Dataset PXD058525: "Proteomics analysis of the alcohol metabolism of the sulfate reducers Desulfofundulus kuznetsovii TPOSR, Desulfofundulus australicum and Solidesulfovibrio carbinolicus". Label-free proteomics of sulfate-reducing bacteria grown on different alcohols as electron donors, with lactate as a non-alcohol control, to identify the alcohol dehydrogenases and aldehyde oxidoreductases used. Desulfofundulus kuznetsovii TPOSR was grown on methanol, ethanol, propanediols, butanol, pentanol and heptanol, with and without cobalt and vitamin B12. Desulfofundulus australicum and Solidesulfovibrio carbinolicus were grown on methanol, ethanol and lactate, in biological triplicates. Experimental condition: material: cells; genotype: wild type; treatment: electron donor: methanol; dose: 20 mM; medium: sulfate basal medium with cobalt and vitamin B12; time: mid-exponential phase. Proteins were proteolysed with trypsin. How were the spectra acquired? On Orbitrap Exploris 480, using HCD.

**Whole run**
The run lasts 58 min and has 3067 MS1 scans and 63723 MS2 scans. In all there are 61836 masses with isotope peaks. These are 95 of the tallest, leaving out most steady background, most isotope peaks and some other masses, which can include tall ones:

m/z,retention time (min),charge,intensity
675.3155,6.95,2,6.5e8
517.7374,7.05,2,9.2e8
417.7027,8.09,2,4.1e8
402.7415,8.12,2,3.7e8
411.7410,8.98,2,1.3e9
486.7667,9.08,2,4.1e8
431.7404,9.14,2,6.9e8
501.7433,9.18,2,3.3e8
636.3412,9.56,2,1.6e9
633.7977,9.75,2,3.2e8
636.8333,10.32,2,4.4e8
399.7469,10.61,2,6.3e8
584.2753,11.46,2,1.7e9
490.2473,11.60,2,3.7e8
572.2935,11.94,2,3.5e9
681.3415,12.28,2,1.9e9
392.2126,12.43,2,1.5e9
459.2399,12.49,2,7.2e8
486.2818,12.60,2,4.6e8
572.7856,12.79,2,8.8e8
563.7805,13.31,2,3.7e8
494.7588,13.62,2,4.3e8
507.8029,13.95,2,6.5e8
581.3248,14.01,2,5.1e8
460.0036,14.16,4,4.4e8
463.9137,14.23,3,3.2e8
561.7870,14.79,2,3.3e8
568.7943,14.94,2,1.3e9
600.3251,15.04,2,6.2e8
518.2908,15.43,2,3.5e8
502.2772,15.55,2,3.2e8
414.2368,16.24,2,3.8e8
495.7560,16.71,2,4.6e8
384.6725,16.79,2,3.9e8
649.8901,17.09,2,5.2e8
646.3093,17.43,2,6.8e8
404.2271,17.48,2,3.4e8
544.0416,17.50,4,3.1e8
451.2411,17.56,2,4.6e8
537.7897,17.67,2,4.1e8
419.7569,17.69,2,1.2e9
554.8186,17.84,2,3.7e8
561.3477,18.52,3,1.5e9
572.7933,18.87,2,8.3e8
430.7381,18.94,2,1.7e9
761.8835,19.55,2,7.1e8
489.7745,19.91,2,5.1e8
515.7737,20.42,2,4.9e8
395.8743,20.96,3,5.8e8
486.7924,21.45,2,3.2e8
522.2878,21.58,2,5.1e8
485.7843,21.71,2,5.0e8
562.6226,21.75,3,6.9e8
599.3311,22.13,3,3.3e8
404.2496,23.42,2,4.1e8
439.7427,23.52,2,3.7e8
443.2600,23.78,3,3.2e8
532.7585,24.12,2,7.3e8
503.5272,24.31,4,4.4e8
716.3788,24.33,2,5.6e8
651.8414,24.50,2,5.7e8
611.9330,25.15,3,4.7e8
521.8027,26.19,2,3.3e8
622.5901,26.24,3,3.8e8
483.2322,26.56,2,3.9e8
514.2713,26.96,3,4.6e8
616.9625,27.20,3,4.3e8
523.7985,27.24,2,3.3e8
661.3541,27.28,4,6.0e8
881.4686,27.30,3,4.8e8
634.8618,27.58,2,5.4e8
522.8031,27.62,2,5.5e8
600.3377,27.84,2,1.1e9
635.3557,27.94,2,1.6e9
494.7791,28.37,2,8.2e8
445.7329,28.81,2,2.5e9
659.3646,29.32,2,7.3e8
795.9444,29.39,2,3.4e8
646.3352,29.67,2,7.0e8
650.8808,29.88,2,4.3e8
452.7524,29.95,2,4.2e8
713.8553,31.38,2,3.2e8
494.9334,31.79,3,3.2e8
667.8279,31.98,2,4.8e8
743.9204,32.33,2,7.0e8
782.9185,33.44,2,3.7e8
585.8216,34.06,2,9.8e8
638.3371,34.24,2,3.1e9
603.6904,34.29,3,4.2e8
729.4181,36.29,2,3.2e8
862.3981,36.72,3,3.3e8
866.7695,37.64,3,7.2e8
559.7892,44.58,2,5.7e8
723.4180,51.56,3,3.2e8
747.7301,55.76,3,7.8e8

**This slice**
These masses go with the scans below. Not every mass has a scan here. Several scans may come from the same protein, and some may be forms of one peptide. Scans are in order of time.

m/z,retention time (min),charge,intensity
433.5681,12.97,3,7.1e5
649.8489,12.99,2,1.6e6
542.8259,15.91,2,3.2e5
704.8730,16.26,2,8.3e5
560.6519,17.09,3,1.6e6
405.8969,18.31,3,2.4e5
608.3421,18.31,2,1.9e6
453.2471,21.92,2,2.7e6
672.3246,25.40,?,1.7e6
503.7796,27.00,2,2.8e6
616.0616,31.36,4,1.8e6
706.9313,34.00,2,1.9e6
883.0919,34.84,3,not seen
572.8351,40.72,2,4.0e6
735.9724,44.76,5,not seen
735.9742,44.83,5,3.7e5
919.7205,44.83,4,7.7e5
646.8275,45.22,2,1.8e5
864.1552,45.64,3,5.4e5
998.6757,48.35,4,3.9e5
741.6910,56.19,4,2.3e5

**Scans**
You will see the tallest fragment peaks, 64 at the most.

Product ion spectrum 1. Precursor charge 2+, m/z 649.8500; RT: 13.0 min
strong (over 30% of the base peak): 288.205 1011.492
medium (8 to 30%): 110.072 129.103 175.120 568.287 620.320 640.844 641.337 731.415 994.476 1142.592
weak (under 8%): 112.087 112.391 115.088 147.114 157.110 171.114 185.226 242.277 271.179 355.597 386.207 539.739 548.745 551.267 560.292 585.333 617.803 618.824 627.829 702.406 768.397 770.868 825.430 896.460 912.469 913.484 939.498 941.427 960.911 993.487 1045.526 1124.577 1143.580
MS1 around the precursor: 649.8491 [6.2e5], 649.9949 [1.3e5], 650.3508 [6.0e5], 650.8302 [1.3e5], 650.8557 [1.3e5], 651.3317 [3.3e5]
Matches:
#1 RPAAGDQTVDLR (0.99)
Fragment assignments: 175.12 -> y1 | 288.21 -> y2 | 731.42 -> y6 | 1045.53 -> y10 | 1142.59 -> y11 | 568.29 -> b6 | 896.46 -> b9 | 1011.49 -> b10 | 1124.58 -> b11 | 157.11 -> y1-H2O | 271.18 -> y2-NH3 | 386.21 -> y3-NH3 | 585.33 -> y5-H2O | 551.27 -> b6-NH3 | 993.49 -> b10-H2O | 994.48 -> b10-NH3 | 640.84 -> precursor-H2O^2+ | 641.34 -> precursor-NH3^2+ | 112.09 -> Imm-R-NH3

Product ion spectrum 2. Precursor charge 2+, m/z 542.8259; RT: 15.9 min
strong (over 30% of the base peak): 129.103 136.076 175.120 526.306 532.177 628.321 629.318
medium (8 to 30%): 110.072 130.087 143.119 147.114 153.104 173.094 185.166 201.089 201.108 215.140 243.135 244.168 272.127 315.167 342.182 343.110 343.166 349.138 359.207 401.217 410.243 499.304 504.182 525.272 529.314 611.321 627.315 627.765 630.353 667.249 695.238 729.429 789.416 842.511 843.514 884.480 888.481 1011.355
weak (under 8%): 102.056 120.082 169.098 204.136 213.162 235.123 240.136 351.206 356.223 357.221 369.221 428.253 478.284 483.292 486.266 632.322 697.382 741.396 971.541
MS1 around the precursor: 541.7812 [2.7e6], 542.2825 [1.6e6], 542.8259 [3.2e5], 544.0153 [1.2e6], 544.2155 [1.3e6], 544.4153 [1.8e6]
Matches:
#1 LEIVTPERK (0.90)
Fragment assignments: 147.11 -> y1 | 529.31 -> y4 | 630.35 -> y5 | 729.43 -> y6 | 842.51 -> y7 | 971.54 -> y8 | 243.14 -> b2 | 356.22 -> b3 | 129.10 -> y1-H2O | 130.09 -> y1-NH3 | 215.14 -> a2 | 102.06 -> Imm-E

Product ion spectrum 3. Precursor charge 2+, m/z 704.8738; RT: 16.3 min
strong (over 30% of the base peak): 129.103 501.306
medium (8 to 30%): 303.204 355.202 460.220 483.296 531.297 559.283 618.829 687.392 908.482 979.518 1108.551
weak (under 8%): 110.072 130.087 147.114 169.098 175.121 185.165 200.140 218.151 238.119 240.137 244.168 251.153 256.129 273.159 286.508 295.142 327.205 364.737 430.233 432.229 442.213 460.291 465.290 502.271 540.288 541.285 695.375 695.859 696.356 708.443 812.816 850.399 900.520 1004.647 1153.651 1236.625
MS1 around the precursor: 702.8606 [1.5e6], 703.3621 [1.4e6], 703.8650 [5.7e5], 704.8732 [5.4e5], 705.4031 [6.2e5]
Matches:
#1 TAKEAGYEVIEAK (0.99)
Fragment assignments: 147.11 -> y1 | 218.15 -> y2 | 908.48 -> y8 | 979.52 -> y9 | 1108.55 -> y10 | 618.83 -> y11^2+ | 430.23 -> b4 | 850.40 -> b8 | 129.10 -> y1-H2O | 130.09 -> y1-NH3 | 200.14 -> y2-H2O | 540.29 -> b6-H2O | 695.86 -> precursor-H2O^2+ | 696.36 -> precursor-NH3^2+

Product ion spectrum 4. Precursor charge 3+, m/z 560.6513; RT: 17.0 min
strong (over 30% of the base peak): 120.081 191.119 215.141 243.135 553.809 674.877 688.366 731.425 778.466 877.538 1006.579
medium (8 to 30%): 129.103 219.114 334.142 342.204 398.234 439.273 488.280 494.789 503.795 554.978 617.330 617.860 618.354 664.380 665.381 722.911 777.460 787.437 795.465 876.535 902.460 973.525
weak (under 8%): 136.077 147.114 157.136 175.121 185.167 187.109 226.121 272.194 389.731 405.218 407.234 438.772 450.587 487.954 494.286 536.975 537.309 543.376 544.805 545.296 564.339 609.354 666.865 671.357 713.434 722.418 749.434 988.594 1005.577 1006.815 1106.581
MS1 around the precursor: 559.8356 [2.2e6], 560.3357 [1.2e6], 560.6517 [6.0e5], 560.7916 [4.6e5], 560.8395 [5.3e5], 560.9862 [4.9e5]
Matches:
#1 AFLNKPVDHDVLRR (0.99)
Fragment assignments: 175.12 -> y1 | 543.38 -> y4 | 272.19 -> y4^2+ | 795.47 -> y6 | 398.23 -> y6^2+ | 553.81 -> y9^2+ | 617.86 -> y10^2+ | 674.88 -> y11^2+ | 731.43 -> y12^2+ | 487.95 -> y12^3+ | 536.98 -> y13^3+ | 219.11 -> b2 | 777.46 -> y6-H2O | 544.81 -> y9-H2O^2+ | 545.30 -> y9-NH3^2+ | 609.35 -> y10-NH3^2+ | 722.42 -> y12-H2O^2+ | 722.91 -> y12-NH3^2+ | 666.87 -> b12-NH3^2+ | 191.12 -> a2 | 554.98 -> precursor-NH3^3+ | 439.27 -> internal NKPV | 120.08 -> Imm-F | 537.31 -> y13^3+ isotope
Apparently also in the isolation window: IEVITRPYK, 2+, precursor 559.84. Ions: 147.11 -> y1 | 243.14 -> b2 | 342.20 -> b3 | 407.23 -> y3 | 664.38 -> y5 | 876.54 -> y7 | 1005.58 -> y8

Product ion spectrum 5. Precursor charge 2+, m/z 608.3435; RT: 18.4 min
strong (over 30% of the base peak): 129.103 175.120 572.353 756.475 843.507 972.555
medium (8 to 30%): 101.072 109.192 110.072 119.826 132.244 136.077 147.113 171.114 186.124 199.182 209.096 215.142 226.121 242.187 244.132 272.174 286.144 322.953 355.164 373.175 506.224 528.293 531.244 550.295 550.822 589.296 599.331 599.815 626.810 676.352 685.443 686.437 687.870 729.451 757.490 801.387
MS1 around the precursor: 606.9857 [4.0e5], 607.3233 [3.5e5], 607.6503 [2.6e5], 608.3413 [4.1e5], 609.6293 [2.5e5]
Matches:
#1 DKESAIGGIVAR (0.99)
Fragment assignments: 175.12 -> y1 | 572.35 -> y6 | 685.44 -> y7 | 756.48 -> y8 | 843.51 -> y9 | 972.56 -> y10 | 550.82 -> y11^2+ | 244.13 -> b2 | 373.18 -> b3 | 531.24 -> b5 | 226.12 -> b2-H2O | 355.16 -> b3-H2O | 599.33 -> precursor-H2O^2+ | 171.11 -> internal IG

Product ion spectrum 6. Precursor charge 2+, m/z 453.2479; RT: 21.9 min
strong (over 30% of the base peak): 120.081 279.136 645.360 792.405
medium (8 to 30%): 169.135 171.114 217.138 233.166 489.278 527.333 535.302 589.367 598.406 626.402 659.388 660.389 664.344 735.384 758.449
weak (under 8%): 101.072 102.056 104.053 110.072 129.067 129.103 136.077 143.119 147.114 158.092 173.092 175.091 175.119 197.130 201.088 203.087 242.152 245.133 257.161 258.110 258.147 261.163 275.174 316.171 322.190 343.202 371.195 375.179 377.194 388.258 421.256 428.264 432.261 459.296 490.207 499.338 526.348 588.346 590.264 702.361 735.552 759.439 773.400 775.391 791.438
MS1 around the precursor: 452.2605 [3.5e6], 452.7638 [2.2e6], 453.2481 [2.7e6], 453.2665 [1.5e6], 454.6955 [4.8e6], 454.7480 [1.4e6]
Matches:
#1 IGAENVFR (0.99)
Fragment assignments: 175.12 -> y1 | 322.19 -> y2 | 421.26 -> y3 | 535.30 -> y4 | 664.34 -> y5 | 735.38 -> y6 | 792.41 -> y7 | 171.11 -> b2 | 242.15 -> b3 | 371.20 -> b4 | 158.09 -> y1-NH3 | 143.12 -> a2 | 343.20 -> a4 | 258.11 -> internal GAE | 102.06 -> Imm-E | 120.08 -> Imm-F
Apparently also in the isolation window: LMAVGLSGR, 2+, precursor 452.26. Ions: 245.13 -> b2 | 316.17 -> b3 | 432.26 -> y4 | 489.28 -> y5 | 588.35 -> y6 | 659.39 -> y7

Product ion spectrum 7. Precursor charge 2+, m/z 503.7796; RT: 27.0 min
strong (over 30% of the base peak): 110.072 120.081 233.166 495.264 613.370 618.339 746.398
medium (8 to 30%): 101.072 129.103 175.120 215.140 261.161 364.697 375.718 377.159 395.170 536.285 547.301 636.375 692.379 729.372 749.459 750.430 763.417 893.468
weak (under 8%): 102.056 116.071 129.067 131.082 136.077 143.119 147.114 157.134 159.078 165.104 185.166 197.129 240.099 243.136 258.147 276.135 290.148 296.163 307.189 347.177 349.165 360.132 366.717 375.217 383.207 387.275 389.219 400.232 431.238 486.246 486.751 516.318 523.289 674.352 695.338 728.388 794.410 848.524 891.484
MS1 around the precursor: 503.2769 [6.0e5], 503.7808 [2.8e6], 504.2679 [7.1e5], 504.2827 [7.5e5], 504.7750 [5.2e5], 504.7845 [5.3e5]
Matches:
#1 LFQAFRQP (0.99)
Fragment assignments: 116.07 -> y1 | 400.23 -> y3 | 547.30 -> y4 | 618.34 -> y5 | 746.40 -> y6 | 893.47 -> y7 | 261.16 -> b2 | 389.22 -> b3 | 891.48 -> b7 | 383.21 -> y3-NH3 | 729.37 -> y6-NH3 | 233.17 -> a2 | 495.26 -> precursor-NH3^2+ | 276.14 -> internal FQ | 375.22 -> internal AFR | 101.07 -> Imm-Q | 120.08 -> Imm-F
Apparently also in the isolation window: SAVIITAGFK, 2+, precursor 503.80. Ions: 147.11 -> y1 | 159.08 -> b2 | 258.15 -> b3 | 523.29 -> y5 | 636.38 -> y6 | 749.46 -> y7 | 848.52 -> y8

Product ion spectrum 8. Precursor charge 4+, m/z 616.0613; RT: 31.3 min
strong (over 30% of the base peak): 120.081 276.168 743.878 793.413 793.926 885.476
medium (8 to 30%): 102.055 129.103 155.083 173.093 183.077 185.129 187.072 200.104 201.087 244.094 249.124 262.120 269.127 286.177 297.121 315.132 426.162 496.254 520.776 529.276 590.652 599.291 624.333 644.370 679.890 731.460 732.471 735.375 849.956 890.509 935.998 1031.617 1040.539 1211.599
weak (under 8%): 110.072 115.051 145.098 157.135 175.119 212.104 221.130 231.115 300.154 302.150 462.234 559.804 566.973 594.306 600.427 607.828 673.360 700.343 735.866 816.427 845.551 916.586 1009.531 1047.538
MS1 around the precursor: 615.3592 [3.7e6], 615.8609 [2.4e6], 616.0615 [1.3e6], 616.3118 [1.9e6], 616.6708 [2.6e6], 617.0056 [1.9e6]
Matches:
#1 EAGGEFTALVPGRDTLFTHADTR (0.99)
Fragment assignments: 175.12 -> y1 | 276.17 -> y2 | 462.23 -> y4 | 599.29 -> y5 | 300.15 -> y5^2+ | 700.34 -> y6 | 743.88 -> y13^2+ | 496.25 -> y13^3+ | 793.41 -> y14^2+ | 529.28 -> y14^3+ | 849.96 -> y15^2+ | 566.97 -> y15^3+ | 885.48 -> y16^2+ | 590.65 -> y16^3+ | 936.00 -> y17^2+ | 624.33 -> y17^3+ | 1009.53 -> y18^2+ | 673.36 -> y18^3+ | 735.38 -> y20^3+ | 201.09 -> b2 | 315.13 -> b4 | 183.08 -> b2-H2O | 297.12 -> b4-H2O | 426.16 -> b5-H2O | 102.06 -> a1 | 173.09 -> a2 | 115.05 -> internal GG | 155.08 -> internal PG | 157.14 -> internal AL-CO | 185.13 -> internal AL | 187.07 -> internal GE | 221.13 -> internal FT-CO | 231.12 -> internal FT-H2O | 244.09 -> internal GGE | 249.12 -> internal FT | 286.18 -> internal TAL | 110.07 -> Imm-H | 120.08 -> Imm-F

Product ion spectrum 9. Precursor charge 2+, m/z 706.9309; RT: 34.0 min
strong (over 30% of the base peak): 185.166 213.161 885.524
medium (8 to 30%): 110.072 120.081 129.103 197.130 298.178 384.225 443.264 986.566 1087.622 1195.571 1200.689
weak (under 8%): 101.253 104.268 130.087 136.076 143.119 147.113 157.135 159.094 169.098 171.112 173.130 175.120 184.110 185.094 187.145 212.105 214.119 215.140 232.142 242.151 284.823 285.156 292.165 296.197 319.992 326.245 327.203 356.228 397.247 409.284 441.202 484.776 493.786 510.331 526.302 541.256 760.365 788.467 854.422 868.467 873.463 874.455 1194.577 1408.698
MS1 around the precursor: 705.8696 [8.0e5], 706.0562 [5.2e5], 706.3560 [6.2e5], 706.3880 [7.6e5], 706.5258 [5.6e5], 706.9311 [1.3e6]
Matches:
#1 LVLTTPGGATLTLR (0.90)
Fragment assignments: 175.12 -> y1 | 788.47 -> y8 | 885.52 -> y9 | 443.26 -> y9^2+ | 986.57 -> y10 | 493.79 -> y10^2+ | 1087.62 -> y11 | 1200.69 -> y12 | 213.16 -> b2 | 326.25 -> b3 | 484.78 -> y10-H2O^2+ | 409.28 -> b4-H2O | 510.33 -> b5-H2O | 185.17 -> a2 | 187.15 -> internal LT-CO | 197.13 -> internal LT-H2O | 212.11 -> internal PGG | 215.14 -> internal LT

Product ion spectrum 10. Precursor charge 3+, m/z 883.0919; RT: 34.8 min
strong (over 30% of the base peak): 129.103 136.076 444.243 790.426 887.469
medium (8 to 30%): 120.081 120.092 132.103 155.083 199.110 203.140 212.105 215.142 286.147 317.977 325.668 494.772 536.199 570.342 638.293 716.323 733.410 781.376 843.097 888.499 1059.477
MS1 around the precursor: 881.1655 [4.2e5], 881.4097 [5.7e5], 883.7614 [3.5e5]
Matches:
#1 GVEPWRIDFEDDEATPGYGAPVAR (0.60)
Fragment assignments: 570.34 -> y6 | 733.41 -> y7 | 790.43 -> y8 | 887.47 -> y9 | 444.24 -> y9^2+ | 494.77 -> y10^2+ | 286.15 -> b3 | 1059.48 -> b19-NH3^2+ | 129.10 -> a2 | 155.08 -> internal PG | 199.11 -> internal TP | 120.08 -> Imm-F | 136.08 -> Imm-Y

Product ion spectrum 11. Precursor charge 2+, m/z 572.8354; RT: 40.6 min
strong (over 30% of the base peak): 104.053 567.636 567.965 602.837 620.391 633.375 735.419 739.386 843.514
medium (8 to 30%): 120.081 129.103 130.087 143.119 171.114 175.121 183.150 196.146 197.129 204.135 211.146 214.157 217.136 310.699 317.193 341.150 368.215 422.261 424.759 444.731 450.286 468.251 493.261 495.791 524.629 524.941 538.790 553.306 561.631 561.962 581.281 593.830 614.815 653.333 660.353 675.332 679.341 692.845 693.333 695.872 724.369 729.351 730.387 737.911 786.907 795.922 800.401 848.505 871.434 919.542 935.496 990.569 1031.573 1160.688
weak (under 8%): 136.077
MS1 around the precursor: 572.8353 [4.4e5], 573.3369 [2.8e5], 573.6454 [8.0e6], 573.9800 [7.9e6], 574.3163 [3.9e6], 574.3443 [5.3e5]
Matches:
#1 LGMPLPFTLR (0.95)
Fragment assignments: 175.12 -> y1 | 633.38 -> y5 | 317.19 -> y5^2+ | 843.51 -> y7 | 422.26 -> y7^2+ | 1031.57 -> y9 | 171.11 -> b2 | 143.12 -> a2 | 104.05 -> Imm-M | 120.08 -> Imm-F
Apparently also in the isolation window: FPNEAGLAAIDGLFKR, 3+, precursor 573.64. Ions: 450.29 -> y3 | 620.39 -> y5 | 735.42 -> y6 | 800.40 -> b8 | 848.51 -> y7 | 871.43 -> b9 | 919.54 -> y8 | 1160.69 -> y11

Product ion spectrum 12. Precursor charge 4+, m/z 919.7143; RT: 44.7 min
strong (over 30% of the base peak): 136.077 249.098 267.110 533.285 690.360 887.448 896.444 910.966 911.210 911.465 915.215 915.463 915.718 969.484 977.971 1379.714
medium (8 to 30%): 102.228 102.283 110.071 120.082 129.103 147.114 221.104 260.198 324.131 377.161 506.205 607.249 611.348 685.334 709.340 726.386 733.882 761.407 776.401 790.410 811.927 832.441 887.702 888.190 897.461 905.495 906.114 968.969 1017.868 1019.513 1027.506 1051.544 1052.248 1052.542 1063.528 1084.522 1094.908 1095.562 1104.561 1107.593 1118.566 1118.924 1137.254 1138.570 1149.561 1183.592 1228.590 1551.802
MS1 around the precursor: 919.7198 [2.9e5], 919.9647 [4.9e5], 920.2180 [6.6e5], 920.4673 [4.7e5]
Matches:
#1 EHGAETPFLRPAELAGDYVATAPVVDHALDWATR (0.90)
Fragment assignments: 533.29 -> y4 | 761.41 -> y6 | 832.44 -> y7 | 969.48 -> y8 | 1084.52 -> y9 | 1183.59 -> y10 | 1379.71 -> y12 | 690.36 -> y12^2+ | 1551.80 -> y14 | 776.40 -> y14^2+ | 811.93 -> y15^2+ | 1017.87 -> y28^3+ | 1051.54 -> y29^3+ | 1137.25 -> y32^3+ | 267.11 -> b2 | 324.13 -> b3 | 1138.57 -> b10 | 896.44 -> b17^2+ | 977.97 -> b18^2+ | 1027.51 -> b19^2+ | 685.33 -> b19^3+ | 249.10 -> b2-H2O | 377.16 -> b4-H2O | 506.21 -> b5-H2O | 607.25 -> b6-H2O | 887.45 -> b17-H2O^2+ | 968.97 -> b18-H2O^2+ | 915.22 -> precursor-H2O^4+ | 915.46 -> precursor-NH3^4+ | 110.07 -> Imm-H | 120.08 -> Imm-F | 136.08 -> Imm-Y | 915.72 -> precursor-NH3^4+ isotope

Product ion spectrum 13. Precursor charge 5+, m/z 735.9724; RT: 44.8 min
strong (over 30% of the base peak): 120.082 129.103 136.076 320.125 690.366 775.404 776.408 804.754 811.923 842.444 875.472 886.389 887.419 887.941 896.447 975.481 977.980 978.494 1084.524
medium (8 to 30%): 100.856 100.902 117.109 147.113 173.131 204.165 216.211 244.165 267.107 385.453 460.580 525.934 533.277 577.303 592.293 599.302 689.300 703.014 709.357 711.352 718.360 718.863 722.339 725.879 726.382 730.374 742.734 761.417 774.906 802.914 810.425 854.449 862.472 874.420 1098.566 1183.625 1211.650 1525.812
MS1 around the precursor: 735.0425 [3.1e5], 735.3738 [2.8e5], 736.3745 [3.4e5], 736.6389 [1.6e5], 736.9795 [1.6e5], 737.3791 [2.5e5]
The same neutral mass as scan 12, at another charge and at about the same time. The peaks in common include scan 12's b17^2+, b18^2+, y4, y6, y9, y12^2+, y14^2+ and y15^2+.
Matches:
#1 EHGAETPFLRPAELAGDYVATAPVVDHALDWATR (0.90)
Fragment assignments: 533.28 -> y4 | 761.42 -> y6 | 1084.52 -> y9 | 592.29 -> y10^2+ | 690.37 -> y12^2+ | 460.58 -> y12^3+ | 725.88 -> y13^2+ | 776.41 -> y14^2+ | 811.92 -> y15^2+ | 267.11 -> b2 | 718.36 -> b13^2+ | 774.91 -> b14^2+ | 810.43 -> b15^2+ | 896.45 -> b17^2+ | 977.98 -> b18^2+ | 802.91 -> y15-H2O^2+ | 709.36 -> b13-H2O^2+ | 887.42 -> b17-H2O^2+ | 887.94 -> b17-NH3^2+ | 120.08 -> Imm-F | 136.08 -> Imm-Y | 718.86 -> b13^2+ isotope | 726.38 -> y13^2+ isotope | 775.40 -> b14^2+ isotope

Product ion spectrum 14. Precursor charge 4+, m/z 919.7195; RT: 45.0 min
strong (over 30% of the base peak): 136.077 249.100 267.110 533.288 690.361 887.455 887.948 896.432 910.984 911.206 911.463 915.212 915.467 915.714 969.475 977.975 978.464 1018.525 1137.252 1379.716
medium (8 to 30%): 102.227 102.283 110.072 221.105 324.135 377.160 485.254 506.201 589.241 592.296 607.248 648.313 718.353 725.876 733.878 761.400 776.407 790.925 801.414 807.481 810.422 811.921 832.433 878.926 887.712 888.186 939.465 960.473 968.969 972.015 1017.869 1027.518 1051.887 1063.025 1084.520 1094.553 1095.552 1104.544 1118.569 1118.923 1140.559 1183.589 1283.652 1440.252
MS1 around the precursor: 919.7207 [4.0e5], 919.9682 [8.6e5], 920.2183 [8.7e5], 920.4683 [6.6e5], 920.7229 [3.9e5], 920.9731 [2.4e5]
The same precursor as scan 12 and at about the same time. Shared peaks include that scan's y9, y10, y12, y12^2+, y14^2+, y15^2+, y28^3+ and y32^3+.
Matches:
#1 EHGAETPFLRPAELAGDYVATAPVVDHALDWATR (0.99)
Fragment assignments: 533.29 -> y4 | 648.31 -> y5 | 761.40 -> y6 | 832.43 -> y7 | 969.48 -> y8 | 485.25 -> y8^2+ | 1084.52 -> y9 | 1183.59 -> y10 | 592.30 -> y10^2+ | 1379.72 -> y12 | 690.36 -> y12^2+ | 725.88 -> y13^2+ | 776.41 -> y14^2+ | 811.92 -> y15^2+ | 1017.87 -> y28^3+ | 1094.55 -> y30^3+ | 1137.25 -> y32^3+ | 887.46 -> y33^4+ | 267.11 -> b2 | 324.14 -> b3 | 718.35 -> b13^2+ | 810.42 -> b15^2+ | 896.43 -> b17^2+ | 977.98 -> b18^2+ | 1027.52 -> b19^2+ | 1063.03 -> b20^2+ | 249.10 -> b2-H2O | 377.16 -> b4-H2O | 506.20 -> b5-H2O | 607.25 -> b6-H2O | 801.41 -> b15-H2O^2+ | 968.97 -> b18-H2O^2+ | 1104.54 -> b21-H2O^2+ | 1140.56 -> b22-NH3^2+ | 915.21 -> precursor-H2O^4+ | 915.47 -> precursor-NH3^4+ | 110.07 -> Imm-H | 136.08 -> Imm-Y | 887.71 -> y33^4+ isotope | 915.71 -> precursor-NH3^4+ isotope

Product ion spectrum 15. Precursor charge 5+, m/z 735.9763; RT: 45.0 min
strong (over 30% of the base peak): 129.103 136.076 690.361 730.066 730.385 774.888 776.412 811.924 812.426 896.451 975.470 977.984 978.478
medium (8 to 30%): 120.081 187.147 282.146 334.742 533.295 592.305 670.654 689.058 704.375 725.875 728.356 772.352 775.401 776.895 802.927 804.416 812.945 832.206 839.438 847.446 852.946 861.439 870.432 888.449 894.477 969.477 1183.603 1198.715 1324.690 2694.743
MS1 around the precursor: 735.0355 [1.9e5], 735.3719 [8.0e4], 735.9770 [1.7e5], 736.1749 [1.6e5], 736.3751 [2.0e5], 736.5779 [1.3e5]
The same neutral mass as scan 14, at another charge and at about the same time. Recurring here: scan 14's y4, y8, y10, y10^2+, y12^2+, y13^2+, y14^2+ and y15^2+.
Matches:
#1 EHGAETPFLRPAELAGDYVATAPVVDHALDWATR (0.90)
Fragment assignments: 533.30 -> y4 | 969.48 -> y8 | 1183.60 -> y10 | 592.31 -> y10^2+ | 690.36 -> y12^2+ | 725.88 -> y13^2+ | 776.41 -> y14^2+ | 811.92 -> y15^2+ | 861.44 -> y16^2+ | 774.89 -> b14^2+ | 896.45 -> b17^2+ | 977.98 -> b18^2+ | 802.93 -> y15-H2O^2+ | 852.95 -> y16-NH3^2+ | 120.08 -> Imm-F | 136.08 -> Imm-Y | 812.43 -> y15^2+ isotope | 978.48 -> b18^2+ isotope

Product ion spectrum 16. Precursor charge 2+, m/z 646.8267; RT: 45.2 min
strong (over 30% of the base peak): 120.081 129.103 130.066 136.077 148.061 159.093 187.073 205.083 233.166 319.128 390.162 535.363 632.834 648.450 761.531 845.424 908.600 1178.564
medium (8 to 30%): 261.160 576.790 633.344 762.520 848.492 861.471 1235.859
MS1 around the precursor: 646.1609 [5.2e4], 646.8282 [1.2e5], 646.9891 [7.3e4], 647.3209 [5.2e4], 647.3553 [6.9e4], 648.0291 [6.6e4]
Matches:
#1 LFSLEELAAGGGE (0.90)
Fragment assignments: 148.06 -> y1 | 205.08 -> y2 | 319.13 -> y4 | 390.16 -> y5 | 261.16 -> b2 | 187.07 -> y2-H2O | 233.17 -> a2 | 120.08 -> Imm-F

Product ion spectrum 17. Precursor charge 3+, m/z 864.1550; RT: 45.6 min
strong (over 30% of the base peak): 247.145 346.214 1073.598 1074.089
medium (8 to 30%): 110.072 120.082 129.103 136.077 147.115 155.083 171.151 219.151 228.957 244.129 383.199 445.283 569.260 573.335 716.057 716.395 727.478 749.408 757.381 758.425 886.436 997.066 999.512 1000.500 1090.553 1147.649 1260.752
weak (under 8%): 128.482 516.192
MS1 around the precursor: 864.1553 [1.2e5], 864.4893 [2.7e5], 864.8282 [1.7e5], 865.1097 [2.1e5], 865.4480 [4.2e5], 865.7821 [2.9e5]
Matches:
#1 FVVVPGVEGELGFLPDHAPLVSALK (0.90)
Fragment assignments: 147.12 -> y1 | 727.48 -> y7 | 1147.65 -> y11 | 1260.75 -> y12 | 1073.60 -> y21^2+ | 247.15 -> b2 | 346.21 -> b3 | 445.28 -> b4 | 129.10 -> y1-H2O | 219.15 -> a2 | 155.08 -> internal PG | 569.26 -> internal PGVEGE | 110.07 -> Imm-H | 120.08 -> Imm-F

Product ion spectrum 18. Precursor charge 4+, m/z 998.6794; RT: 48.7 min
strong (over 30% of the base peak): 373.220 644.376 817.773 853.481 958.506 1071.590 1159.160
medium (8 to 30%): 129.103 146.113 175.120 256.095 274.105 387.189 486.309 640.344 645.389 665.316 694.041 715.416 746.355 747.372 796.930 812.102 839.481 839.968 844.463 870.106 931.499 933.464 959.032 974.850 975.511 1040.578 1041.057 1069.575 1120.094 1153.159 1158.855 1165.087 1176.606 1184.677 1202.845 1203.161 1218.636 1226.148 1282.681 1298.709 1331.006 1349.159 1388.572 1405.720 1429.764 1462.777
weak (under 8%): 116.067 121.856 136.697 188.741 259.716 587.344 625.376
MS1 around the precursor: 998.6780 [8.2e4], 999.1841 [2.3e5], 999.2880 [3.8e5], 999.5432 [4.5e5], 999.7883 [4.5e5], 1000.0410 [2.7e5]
Matches: no peptide assigned

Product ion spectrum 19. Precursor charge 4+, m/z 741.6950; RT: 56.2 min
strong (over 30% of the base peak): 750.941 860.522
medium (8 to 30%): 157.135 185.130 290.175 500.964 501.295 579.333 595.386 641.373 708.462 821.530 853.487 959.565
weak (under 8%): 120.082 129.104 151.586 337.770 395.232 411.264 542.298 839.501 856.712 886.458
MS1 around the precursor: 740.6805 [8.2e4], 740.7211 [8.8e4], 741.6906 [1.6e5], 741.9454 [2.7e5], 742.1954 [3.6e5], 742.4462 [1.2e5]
Matches:
#1 LALPSLLISEVLDVPPVTFVPLAPGHLR (0.90)
Fragment assignments: 579.33 -> y5 | 290.18 -> y5^2+ | 860.52 -> y8 | 959.57 -> y9 | 750.94 -> y14^2+ | 500.96 -> y14^3+ | 185.13 -> b2 | 595.39 -> b6 | 708.46 -> b7 | 157.14 -> a2 | 395.23 -> internal PPVT | 411.26 -> internal LPSL | 542.30 -> internal PPVTF | 641.37 -> internal PPVTFV | 120.08 -> Imm-F | 501.30 -> y14^3+ isotope

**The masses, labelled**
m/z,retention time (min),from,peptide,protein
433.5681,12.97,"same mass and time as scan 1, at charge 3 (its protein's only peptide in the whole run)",RPAAGDQTVDLR,Haloacid dehalogenase-like hydrolase (A0A4P6HR54) (rests on one peptide)
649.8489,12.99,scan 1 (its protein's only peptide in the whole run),RPAAGDQTVDLR,Haloacid dehalogenase-like hydrolase (A0A4P6HR54) (rests on one peptide)
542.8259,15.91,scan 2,LEIVTPERK,atpC
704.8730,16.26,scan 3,TAKEAGYEVIEAK,Two-component system response regulator (A0A4P6HH04)
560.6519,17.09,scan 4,AFLNKPVDHDVLRR,Two-component system response regulator (A0A4P6HH04)
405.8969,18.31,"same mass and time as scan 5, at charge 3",DKESAIGGIVAR,Sodium-independent anion transporter (A0A4P6HJM7)
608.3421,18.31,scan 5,DKESAIGGIVAR,Sodium-independent anion transporter (A0A4P6HJM7)
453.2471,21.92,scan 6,IGAENVFR,Sodium-independent anion transporter (A0A4P6HJM7)
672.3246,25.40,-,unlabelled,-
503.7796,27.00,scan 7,LFQAFRQP,pseF
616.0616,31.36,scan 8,EAGGEFTALVPGRDTLFTHADTR,Uncharacterized protein (A0A4P6HNE9)
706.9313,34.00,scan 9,LVLTTPGGATLTLR,Uncharacterized protein (A0A4P6HNE9)
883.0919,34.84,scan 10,GVEPWRIDFEDDEATPGYGAPVAR (uncertain),"Uncharacterized protein (A0A4P6HNE9), if the peptide is right"
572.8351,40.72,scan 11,LGMPLPFTLR,Uncharacterized protein (A0A4P6HNE9)
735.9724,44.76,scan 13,EHGAETPFLRPAELAGDYVATAPVVDHALDWATR,pseF
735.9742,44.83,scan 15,EHGAETPFLRPAELAGDYVATAPVVDHALDWATR,pseF
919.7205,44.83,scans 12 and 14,EHGAETPFLRPAELAGDYVATAPVVDHALDWATR,pseF
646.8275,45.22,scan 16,LFSLEELAAGGGE,Chemotaxis protein CheW (A0A4V0YQE8)
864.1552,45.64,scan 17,FVVVPGVEGELGFLPDHAPLVSALK,atpC
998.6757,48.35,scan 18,unlabelled,-
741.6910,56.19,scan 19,LALPSLLISEVLDVPPVTFVPLAPGHLR,Chemotaxis protein CheW (A0A4V0YQE8)

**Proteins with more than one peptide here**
- Scans 2 and 17: 2 peptides of ATP synthase epsilon chain (atpC, A0A1M6HP96, Desulfofundulus thermosubterraneus). These scans cover residues 8-16 and 24-48 of its 133 residues.
- Scans 3 and 4: 2 peptides of Two-component system response regulator (C3Y92_00200, A0A4P6HH04, Solidesulfovibrio carbinolicus). These scans cover residues 20-32 and 98-111 of its 122 residues.
- Scans 5 and 6: 2 peptides of Sodium-independent anion transporter (C3Y92_01635, A0A4P6HJM7, Solidesulfovibrio carbinolicus). These scans cover residues 567-586 of its 644 residues.
- Scans 7, 12, 13, 14 and 15: 2 peptides of Pseudaminic acid cytidylyltransferase (pseF, A0A4P6HSD6, Solidesulfovibrio carbinolicus). These scans cover residues 60-93 and 219-226 of its 226 residues.
- Scans 8, 9 and 11: 3 peptides of Uncharacterized protein (C3Y92_10105, A0A4P6HNE9, Solidesulfovibrio carbinolicus). These scans cover residues 104-126, 132-141 and 222-235 of its 276 residues. Scan 10 may belong here too.
- Scans 16 and 19: 2 peptides of Chemotaxis protein CheW (C3Y92_01855, A0A4V0YQE8, Solidesulfovibrio carbinolicus). These scans cover residues 19-46 and 143-155 of its 155 residues.